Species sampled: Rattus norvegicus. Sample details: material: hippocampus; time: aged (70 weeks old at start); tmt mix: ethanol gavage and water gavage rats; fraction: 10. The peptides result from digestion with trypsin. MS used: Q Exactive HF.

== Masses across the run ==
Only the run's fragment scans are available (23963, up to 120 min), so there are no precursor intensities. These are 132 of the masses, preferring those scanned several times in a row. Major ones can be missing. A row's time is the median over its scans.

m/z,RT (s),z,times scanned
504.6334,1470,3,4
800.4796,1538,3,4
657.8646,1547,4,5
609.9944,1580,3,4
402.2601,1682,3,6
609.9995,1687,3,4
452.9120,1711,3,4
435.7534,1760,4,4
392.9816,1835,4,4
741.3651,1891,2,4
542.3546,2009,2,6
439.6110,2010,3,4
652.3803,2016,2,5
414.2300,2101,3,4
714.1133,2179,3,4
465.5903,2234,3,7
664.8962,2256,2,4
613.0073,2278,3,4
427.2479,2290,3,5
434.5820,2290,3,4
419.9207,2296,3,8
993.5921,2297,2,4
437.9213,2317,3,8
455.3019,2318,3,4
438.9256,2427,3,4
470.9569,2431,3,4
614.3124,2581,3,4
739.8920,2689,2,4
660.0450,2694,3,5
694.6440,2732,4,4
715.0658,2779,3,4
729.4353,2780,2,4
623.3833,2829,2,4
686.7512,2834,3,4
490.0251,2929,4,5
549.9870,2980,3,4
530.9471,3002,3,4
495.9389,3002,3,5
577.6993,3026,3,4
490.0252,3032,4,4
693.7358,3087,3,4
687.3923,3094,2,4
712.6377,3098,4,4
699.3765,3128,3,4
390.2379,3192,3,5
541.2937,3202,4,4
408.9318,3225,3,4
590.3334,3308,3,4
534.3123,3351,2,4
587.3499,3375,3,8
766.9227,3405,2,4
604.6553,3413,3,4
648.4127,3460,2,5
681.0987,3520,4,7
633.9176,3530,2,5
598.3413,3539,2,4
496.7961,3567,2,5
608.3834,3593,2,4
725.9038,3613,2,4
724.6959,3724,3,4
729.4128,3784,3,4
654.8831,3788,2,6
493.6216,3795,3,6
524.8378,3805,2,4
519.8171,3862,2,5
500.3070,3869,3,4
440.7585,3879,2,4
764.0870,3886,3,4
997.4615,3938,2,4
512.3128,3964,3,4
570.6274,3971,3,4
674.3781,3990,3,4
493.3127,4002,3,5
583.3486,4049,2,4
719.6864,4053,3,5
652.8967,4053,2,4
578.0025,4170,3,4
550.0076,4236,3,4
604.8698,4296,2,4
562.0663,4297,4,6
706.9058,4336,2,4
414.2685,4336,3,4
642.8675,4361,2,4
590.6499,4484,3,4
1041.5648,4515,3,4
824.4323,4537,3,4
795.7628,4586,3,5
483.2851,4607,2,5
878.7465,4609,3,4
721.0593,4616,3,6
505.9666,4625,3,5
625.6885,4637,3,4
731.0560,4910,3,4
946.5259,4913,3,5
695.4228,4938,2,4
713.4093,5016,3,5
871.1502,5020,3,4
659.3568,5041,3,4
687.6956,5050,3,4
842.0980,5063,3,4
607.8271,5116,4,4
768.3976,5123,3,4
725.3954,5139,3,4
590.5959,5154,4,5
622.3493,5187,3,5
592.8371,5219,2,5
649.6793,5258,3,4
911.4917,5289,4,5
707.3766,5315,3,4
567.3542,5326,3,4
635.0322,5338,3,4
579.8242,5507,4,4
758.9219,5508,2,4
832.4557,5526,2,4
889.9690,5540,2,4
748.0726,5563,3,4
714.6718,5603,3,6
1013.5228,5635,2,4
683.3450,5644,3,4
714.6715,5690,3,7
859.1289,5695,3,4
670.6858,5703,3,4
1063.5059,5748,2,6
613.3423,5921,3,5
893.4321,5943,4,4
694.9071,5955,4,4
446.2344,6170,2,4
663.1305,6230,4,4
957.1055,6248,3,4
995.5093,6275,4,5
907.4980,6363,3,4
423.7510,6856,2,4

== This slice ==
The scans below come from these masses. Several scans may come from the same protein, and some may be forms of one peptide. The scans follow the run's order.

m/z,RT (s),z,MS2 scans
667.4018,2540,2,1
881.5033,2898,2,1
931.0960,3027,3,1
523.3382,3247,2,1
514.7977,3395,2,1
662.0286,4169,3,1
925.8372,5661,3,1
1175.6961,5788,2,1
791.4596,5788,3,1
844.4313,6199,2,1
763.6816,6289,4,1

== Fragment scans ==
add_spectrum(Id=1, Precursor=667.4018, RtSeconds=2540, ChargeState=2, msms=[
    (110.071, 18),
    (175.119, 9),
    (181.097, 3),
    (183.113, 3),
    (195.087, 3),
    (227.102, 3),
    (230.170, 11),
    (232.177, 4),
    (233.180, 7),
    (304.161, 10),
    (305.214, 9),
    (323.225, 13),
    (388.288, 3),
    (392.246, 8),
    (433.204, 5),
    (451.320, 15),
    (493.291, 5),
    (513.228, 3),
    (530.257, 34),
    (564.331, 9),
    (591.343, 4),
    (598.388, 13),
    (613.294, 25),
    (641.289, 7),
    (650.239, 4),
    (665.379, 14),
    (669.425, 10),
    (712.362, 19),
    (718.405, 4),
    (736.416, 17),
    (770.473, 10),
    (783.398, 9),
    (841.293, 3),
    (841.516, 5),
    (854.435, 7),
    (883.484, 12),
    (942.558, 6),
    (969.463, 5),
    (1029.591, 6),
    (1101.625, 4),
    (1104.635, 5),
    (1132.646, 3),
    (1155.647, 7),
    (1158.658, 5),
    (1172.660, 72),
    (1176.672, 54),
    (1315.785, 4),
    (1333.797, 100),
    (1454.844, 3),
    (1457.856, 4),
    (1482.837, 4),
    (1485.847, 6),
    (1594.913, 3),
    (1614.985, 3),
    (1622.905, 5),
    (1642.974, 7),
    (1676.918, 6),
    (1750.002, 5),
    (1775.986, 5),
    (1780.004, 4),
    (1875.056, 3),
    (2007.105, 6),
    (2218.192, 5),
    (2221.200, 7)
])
Interpretation: (+304.21)-STATAFK(+304.21), probability 99%
Peak identities:
305.214: tag ion
392.246: b1
451.320: y1
493.291: b2
564.331: b3
598.388: y2
665.379: b4
669.425: y3
718.405: b5-H2O
736.416: b5
770.473: y4
841.516: y5
883.484: b6
942.558: y6
1333.797: prec

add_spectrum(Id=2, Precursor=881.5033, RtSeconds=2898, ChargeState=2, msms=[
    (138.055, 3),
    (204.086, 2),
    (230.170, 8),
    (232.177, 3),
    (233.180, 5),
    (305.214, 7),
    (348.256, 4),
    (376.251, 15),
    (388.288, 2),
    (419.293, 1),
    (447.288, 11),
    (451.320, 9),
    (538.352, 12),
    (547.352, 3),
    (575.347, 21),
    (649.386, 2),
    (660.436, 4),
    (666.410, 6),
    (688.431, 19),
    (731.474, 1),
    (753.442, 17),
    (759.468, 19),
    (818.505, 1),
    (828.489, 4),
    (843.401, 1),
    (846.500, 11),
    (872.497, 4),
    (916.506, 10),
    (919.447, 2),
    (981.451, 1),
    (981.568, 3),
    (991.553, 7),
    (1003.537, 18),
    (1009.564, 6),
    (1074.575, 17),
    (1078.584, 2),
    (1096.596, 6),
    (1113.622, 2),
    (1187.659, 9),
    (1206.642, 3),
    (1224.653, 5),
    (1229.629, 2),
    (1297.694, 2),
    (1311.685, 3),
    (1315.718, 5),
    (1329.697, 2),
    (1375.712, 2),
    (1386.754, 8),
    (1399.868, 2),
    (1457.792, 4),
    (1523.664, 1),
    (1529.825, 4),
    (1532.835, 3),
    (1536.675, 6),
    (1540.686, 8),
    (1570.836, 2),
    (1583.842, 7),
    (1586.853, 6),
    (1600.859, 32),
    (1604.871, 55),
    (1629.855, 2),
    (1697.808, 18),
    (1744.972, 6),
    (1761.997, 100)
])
Interpretation: (+304.21)-AAQLASYSQSK(+304.21), probability 99%
Peak identities:
305.214: tag ion
348.256: a1
376.251: b1
419.293: a2
447.288: b2
451.320: y1
538.352: y2
547.352: a3
575.347: b3
649.386: y3-NH3
660.436: a4
666.410: y3
688.431: b4
731.474: a5
753.442: y4
759.468: b5
818.505: a6
828.489: b6-H2O
846.500: b6
872.497: prec-H2O^2
916.506: y5
981.568: a7
991.553: b7-H2O
1003.537: y6
1009.564: b7
1074.575: y7
1078.584: b8-H2O
1096.596: b8
1187.659: y8
1206.642: b9-H2O
1224.653: b9
1311.685: b10
1315.718: y9
1386.754: y10
1761.997: prec

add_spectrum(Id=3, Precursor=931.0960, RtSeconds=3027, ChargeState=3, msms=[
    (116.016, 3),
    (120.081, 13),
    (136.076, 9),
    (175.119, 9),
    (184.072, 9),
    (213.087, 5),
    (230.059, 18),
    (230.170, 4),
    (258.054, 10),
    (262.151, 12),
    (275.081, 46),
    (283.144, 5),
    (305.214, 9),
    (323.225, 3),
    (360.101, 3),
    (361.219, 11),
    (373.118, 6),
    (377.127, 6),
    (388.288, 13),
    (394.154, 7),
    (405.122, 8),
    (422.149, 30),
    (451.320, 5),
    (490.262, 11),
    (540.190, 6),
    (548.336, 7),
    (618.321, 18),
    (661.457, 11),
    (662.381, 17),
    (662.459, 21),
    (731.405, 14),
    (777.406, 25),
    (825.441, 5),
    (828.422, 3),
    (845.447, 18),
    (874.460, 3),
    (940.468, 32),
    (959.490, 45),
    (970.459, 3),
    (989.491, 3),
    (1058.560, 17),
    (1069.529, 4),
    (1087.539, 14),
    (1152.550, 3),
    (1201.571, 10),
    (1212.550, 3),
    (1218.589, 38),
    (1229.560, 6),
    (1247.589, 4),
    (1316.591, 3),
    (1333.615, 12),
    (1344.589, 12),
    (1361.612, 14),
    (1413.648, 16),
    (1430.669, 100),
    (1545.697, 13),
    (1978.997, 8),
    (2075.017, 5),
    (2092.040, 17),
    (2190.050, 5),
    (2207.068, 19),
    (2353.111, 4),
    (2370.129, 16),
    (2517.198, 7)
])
Interpretation: C(+57.02)NFYDNK(+304.21)DPDC(+57.02)VNNLQEVSR, probability 99%
Peak identities:
120.081: imm. F
136.076: imm. Y
175.119: y1
213.087: internal-DP
258.054: b2-NH3
262.151: y2
275.081: b2
305.214: tag ion
361.219: y3
373.118: internal-PDC(+57.02)
394.154: a3
405.122: b3-NH3
422.149: b3
490.262: y4
548.336: internal-K(+304.21)D
618.321: y5
662.381: internal-DNK(+304.21)
731.405: y6
777.406: internal-DNK(+304.21)D
825.441: internal-YDNK(+304.21)
828.422: y7-NH3
845.447: y7
959.490: y8
1058.560: y9
1201.571: y10-NH3
1218.589: y10
1229.560: b7-NH3
1316.591: y11-NH3
1333.615: y11
1344.589: b8-NH3
1361.612: b8
1413.648: y12-NH3
1430.669: y12
1545.697: y13
2075.017: y15-NH3
2092.040: y15
2190.050: y16-NH3
2207.068: y16
2353.111: y17-NH3
2370.129: y17
2517.198: y18

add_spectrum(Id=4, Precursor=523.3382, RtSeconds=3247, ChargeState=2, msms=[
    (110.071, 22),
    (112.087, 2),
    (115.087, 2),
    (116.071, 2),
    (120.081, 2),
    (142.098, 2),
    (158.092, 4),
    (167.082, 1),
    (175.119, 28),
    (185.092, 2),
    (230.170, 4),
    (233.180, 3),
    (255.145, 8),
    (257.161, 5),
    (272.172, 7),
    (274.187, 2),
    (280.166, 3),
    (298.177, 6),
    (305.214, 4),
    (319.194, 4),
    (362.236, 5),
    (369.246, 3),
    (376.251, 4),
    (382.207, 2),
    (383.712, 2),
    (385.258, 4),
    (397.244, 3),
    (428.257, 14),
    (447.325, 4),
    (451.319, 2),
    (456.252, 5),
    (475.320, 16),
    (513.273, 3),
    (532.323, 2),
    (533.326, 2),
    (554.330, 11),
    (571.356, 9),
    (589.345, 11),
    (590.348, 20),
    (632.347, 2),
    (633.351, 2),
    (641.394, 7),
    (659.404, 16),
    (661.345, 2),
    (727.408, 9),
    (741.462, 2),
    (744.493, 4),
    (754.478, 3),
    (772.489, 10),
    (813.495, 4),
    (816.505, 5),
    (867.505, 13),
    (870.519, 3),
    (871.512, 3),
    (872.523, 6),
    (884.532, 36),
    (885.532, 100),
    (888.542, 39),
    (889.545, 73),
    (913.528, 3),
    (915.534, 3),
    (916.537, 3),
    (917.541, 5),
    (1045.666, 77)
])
Interpretation: (+304.21)-GIPSIVR, probability 75%
Peak identities:
112.087: imm. R-NH3
158.092: y1-NH3
175.119: y1
257.161: y2-NH3
274.187: y2
305.214: tag ion
362.236: b1
447.325: a2
475.320: b2
554.330: y5-NH3
571.356: y5
641.394: b4-H2O
659.404: b4
744.493: a5
754.478: b5-H2O
772.489: b5
1045.666: prec

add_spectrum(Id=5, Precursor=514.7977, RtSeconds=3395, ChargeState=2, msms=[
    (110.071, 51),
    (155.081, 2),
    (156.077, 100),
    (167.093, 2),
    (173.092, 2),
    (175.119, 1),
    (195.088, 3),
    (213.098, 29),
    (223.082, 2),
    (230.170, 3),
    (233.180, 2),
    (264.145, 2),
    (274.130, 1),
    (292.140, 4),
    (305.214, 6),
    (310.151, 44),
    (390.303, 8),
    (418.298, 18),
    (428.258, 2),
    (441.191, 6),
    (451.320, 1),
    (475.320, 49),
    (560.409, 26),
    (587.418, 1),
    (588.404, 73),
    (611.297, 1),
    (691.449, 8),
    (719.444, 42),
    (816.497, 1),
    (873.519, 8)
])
Interpretation: (+304.21)-IGIMPGH, probability 99%
Peak identities:
110.071: imm. H
155.081: internal-PG
156.077: y1
195.088: y2-H2O
213.098: y2
292.140: y3-H2O
305.214: tag ion
310.151: y3
390.303: a1
418.298: b1
441.191: y4
475.320: b2
560.409: a3
588.404: b3
611.297: y6
691.449: a4
719.444: b4
816.497: b5
873.519: b6

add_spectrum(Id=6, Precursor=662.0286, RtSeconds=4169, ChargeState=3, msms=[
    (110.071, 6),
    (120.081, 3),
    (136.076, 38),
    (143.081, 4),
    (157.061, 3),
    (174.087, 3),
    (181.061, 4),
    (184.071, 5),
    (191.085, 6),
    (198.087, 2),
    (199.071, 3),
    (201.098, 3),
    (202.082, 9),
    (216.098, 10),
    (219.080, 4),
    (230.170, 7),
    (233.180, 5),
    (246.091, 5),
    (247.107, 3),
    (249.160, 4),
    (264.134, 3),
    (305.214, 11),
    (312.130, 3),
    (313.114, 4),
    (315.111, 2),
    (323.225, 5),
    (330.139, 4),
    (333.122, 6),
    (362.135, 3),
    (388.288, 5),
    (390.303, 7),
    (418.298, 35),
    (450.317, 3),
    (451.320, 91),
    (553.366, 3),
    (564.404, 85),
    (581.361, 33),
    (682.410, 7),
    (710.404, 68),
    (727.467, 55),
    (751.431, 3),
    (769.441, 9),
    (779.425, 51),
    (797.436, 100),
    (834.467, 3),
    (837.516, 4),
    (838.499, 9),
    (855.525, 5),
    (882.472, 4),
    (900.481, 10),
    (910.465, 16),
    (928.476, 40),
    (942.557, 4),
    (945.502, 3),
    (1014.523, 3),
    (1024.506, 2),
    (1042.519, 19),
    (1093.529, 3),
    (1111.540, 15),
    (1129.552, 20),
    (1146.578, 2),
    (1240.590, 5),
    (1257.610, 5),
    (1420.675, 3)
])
Interpretation: (+304.21)-LYESMNSQYLK(+304.21), probability 99%
Peak identities:
136.076: imm. Y
174.087: internal-NS-CO
184.071: internal-NS-H2O
191.085: internal-SM-CO
198.087: internal-SQ-H2O
202.082: internal-NS
216.098: internal-SQ
219.080: internal-SM
246.091: internal-MN
305.214: tag ion
312.130: internal-NSQ-H2O
315.111: internal-SMN-H2O
330.139: internal-NSQ
333.122: internal-SMN
390.303: a1
418.298: b1
451.320: y1
553.366: a2
564.404: y2
581.361: b2
682.410: a3
710.404: b3
727.467: y3
769.441: a4
779.425: b4-H2O
797.436: b4
837.516: y4-H2O
838.499: y4-NH3
855.525: y4
900.481: a5
910.465: b5-H2O
928.476: b5
942.557: y5
1014.523: a6
1024.506: b6-H2O
1042.519: b6
1111.540: b7-H2O
1129.552: b7
1240.590: b8-NH3
1257.610: b8
1420.675: b9

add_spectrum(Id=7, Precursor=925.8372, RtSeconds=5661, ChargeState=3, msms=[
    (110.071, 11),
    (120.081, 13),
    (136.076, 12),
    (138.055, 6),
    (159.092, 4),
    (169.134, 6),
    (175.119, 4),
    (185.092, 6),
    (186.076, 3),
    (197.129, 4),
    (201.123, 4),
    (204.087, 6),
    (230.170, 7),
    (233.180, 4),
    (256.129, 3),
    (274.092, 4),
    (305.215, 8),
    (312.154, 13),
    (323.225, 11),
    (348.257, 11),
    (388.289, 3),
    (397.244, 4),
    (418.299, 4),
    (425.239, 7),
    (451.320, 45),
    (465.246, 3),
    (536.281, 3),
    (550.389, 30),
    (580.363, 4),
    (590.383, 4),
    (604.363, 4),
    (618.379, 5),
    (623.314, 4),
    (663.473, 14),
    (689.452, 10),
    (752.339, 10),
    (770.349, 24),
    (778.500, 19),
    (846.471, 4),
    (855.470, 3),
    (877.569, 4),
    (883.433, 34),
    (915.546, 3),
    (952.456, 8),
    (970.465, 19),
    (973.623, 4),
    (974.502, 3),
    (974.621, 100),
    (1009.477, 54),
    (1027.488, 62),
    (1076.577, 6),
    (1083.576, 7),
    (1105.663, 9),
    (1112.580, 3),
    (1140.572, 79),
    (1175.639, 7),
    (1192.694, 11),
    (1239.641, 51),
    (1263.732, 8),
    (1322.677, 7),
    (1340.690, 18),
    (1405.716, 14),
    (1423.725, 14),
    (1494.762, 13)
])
Interpretation: (+304.21)-C(+57.02)ASM(+15.99)ISGLVTTAASMPVDIVK(+304.21), probability 99%
Peak identities:
169.134: internal-PV-CO
197.129: internal-PV
201.123: internal-IS
305.215: tag ion
312.154: internal-PVD
425.239: internal-PVDI
451.320: y1
465.246: b1
536.281: b2
550.389: y2
623.314: b3
663.473: y3
752.339: b4-H2O
770.349: b4
778.500: y4
877.569: y5
883.433: b5
952.456: b6-H2O
970.465: b6
974.621: y6
1009.477: b7-H2O
1027.488: b7
1076.577: b8-CH4SO
1105.663: y7
1112.580: a8
1140.572: b8
1175.639: b9-CH4SO
1192.694: y8
1239.641: b9
1263.732: y9
1322.677: b10-H2O
1340.690: b10
1423.725: b11-H2O
1494.762: b12-H2O

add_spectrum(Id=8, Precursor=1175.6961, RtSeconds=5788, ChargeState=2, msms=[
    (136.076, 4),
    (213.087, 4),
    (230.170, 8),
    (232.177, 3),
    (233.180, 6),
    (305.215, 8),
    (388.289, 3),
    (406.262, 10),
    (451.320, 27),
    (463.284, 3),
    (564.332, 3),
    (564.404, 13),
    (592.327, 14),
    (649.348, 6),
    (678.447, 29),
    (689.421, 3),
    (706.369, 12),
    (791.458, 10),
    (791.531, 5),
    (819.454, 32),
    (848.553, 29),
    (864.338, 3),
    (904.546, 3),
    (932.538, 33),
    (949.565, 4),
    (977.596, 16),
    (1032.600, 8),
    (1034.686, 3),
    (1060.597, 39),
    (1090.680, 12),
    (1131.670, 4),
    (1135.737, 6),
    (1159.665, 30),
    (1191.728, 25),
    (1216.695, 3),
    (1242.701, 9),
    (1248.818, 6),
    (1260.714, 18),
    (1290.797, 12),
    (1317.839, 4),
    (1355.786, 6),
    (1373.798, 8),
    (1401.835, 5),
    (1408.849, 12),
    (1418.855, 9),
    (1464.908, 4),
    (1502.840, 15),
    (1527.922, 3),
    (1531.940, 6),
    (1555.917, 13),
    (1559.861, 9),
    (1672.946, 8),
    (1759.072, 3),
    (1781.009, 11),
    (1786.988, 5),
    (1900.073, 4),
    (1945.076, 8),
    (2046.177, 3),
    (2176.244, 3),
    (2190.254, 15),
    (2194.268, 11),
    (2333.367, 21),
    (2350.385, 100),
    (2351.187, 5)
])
Interpretation: (+304.21)-TGEGGLLQVTLEGINLK(+304.21), probability 99%
Peak identities:
305.215: tag ion
406.262: b1
451.320: y1
463.284: b2
564.332: a3
564.404: y2
592.327: b3
649.348: b4
678.447: y3
706.369: b5
791.458: a6
791.531: y4
819.454: b6
848.553: y5
904.546: a7
932.538: b7
977.596: y6
1032.600: a8
1060.597: b8
1090.680: y7
1131.670: a9
1159.665: b9
1191.728: y8
1242.701: b10-H2O
1260.714: b10
1290.797: y9
1355.786: b11-H2O
1373.798: b11
1401.835: y10-NH3
1418.855: y10
1502.840: b12
1531.940: y11
1559.861: b13
1672.946: b14
1759.072: y14
1786.988: b15
1900.073: b16
2350.385: prec

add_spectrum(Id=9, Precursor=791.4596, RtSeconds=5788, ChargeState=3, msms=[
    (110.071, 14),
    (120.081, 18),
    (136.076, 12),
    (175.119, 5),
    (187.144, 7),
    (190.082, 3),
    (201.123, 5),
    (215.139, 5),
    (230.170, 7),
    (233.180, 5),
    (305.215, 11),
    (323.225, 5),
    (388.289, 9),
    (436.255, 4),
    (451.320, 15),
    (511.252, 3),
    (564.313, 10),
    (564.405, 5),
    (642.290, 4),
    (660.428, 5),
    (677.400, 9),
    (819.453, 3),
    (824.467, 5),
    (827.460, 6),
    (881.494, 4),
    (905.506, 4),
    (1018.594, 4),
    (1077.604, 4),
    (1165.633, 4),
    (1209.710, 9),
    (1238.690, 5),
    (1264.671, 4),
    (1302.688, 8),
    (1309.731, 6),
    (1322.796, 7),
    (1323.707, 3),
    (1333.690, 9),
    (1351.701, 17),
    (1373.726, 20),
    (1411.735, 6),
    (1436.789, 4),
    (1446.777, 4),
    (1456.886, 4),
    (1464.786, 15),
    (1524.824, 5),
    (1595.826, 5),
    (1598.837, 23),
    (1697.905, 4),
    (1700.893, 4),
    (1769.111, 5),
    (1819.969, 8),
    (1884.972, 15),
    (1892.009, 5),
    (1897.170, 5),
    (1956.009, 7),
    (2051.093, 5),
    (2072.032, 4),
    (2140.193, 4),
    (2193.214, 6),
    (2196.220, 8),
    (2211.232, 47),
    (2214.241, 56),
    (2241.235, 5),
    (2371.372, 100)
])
Interpretation: (+304.21)-TGEGGLLQVTLEGINLK(+304.21) and a sodium ion in place of a proton (+21.982 Da), position not fixed by the fragments, probability 35%; else (+304.21)-IATVVMMTRLEEK(+304.21)SR, probability 20%
Peak identities (first sequence):
305.215: tag ion
451.320: y1
564.405: y2
819.453: b6
1524.824: b12

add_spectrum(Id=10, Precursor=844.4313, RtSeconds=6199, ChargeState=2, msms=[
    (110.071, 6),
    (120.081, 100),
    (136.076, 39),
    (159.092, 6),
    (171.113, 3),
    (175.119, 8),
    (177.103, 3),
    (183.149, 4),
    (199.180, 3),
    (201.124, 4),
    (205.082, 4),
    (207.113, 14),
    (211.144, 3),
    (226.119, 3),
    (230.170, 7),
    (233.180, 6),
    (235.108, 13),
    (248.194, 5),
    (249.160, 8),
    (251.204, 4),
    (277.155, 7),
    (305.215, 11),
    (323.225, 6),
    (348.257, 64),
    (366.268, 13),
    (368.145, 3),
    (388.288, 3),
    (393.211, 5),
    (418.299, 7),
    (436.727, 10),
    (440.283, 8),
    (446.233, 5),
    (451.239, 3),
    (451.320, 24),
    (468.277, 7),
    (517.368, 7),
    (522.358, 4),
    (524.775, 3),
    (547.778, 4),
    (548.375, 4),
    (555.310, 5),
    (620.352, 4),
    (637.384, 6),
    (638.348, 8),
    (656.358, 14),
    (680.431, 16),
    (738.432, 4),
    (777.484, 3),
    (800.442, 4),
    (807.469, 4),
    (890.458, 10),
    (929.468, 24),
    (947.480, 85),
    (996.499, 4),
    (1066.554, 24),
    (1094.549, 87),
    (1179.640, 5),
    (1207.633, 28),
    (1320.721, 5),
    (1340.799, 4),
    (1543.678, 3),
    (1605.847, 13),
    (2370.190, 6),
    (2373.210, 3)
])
Interpretation: (+304.21)-YSTFSGFIIYAD, probability 99%
Peak identities:
120.081: imm. F
136.076: imm. Y
205.082: y2
207.113: internal-FS-CO
235.108: internal-FS
249.160: internal-IY-CO
277.155: internal-IY
305.215: tag ion
368.145: y3
440.283: a1
468.277: b1
555.310: b2
638.348: b3-H2O
656.358: b3
890.458: b5
929.468: b6-H2O
947.480: b6
1066.554: a7
1094.549: b7
1179.640: a8
1207.633: b8
1320.721: b9

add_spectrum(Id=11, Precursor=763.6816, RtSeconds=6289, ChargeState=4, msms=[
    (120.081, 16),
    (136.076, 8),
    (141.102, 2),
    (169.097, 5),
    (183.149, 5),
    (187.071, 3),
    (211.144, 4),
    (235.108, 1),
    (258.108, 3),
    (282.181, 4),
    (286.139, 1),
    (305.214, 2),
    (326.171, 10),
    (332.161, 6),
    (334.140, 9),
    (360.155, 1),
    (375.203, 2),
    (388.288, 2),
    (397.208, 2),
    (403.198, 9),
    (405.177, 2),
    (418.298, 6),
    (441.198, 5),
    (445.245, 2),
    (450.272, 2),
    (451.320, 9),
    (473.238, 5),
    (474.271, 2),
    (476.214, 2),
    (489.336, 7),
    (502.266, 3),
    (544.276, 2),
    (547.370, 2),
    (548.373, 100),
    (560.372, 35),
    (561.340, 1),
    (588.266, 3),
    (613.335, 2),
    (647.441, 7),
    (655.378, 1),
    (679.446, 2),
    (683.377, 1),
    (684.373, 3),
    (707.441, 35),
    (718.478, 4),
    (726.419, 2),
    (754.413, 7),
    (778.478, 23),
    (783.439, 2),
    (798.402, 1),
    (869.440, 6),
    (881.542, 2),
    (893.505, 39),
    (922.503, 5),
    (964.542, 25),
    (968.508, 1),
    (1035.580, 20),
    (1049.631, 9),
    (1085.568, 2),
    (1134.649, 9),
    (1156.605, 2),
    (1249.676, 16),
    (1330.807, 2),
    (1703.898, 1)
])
Interpretation: (+304.21)-IAAFADAAVDPIDFPLAPAYAVPK(+304.21), probability 99%
Peak identities:
120.081: imm. F
136.076: imm. Y
141.102: internal-AP-CO
169.097: internal-AP
183.149: internal-PI-CO
187.071: internal-AD
211.144: internal-PI
235.108: internal-AY
258.108: internal-ADA
282.181: internal-PLA
286.139: internal-AVD
305.214: tag ion
326.171: internal-DPI
332.161: internal-PAY
334.140: internal-FAD
360.155: internal-DFP
403.198: internal-APAY
405.177: internal-AFAD
418.298: b1
441.198: internal-DPID
450.272: internal-PLAPA
451.320: y1
473.238: internal-PIDF
489.336: b2
502.266: internal-PAYAV
548.373: y2
560.372: b3
613.335: internal-PLAPAY
647.441: y3
679.446: a4
683.377: internal-PIDFPL
707.441: b4
718.478: y4
778.478: b5
881.542: y5
893.505: b6
964.542: b7
1035.580: b8
1049.631: y7
1134.649: b9
1249.676: b10
1330.807: y10
1703.898: b14-H2O

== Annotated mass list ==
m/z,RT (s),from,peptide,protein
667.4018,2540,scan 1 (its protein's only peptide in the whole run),(+304.21)-STATAFK(+304.21),Ubxn2b (rests on one peptide)
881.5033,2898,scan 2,(+304.21)-AAQLASYSQSK(+304.21),Slc25a11
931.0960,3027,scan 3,C(+57.02)NFYDNK(+304.21)DPDC(+57.02)VNNLQEVSR,Ctsa
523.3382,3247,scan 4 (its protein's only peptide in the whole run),(+304.21)-GIPSIVR (uncertain),"Arhgap21, if the peptide is right (rests on one peptide)"
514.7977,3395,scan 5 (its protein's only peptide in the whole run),(+304.21)-IGIMPGH,Suclg1 (rests on one peptide)
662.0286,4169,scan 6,(+304.21)-LYESMNSQYLK(+304.21),Ctsa
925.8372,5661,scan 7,(+304.21)-C(+57.02)ASM(+15.99)ISGLVTTAASMPVDIVK(+304.21),a variant or close relative of Slc25a11
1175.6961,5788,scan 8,(+304.21)-TGEGGLLQVTLEGINLK(+304.21),Madd
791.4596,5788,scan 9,"(+304.21)-TGEGGLLQVTLEGINLK(+304.21) and a sodium ion in place of a proton (+21.982 Da), position not fixed by the fragments (only a guess)","Madd, if the peptide is right"
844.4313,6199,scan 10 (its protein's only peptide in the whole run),(+304.21)-YSTFSGFIIYAD,C1ql3 (rests on one peptide)
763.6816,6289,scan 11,(+304.21)-IAAFADAAVDPIDFPLAPAYAVPK(+304.21),Acat1

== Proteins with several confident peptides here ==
- Scans 2 and 7: 2 peptides of Mitochondrial 2-oxoglutarate/malate carrier protein (Slc25a11, P97700) or of its close relatives.
- Scans 3 and 6: 2 peptides of Carboxypeptidase (Ctsa, A6JXC2). These scans cover residues 259-278 and 386-396 of its 493 residues.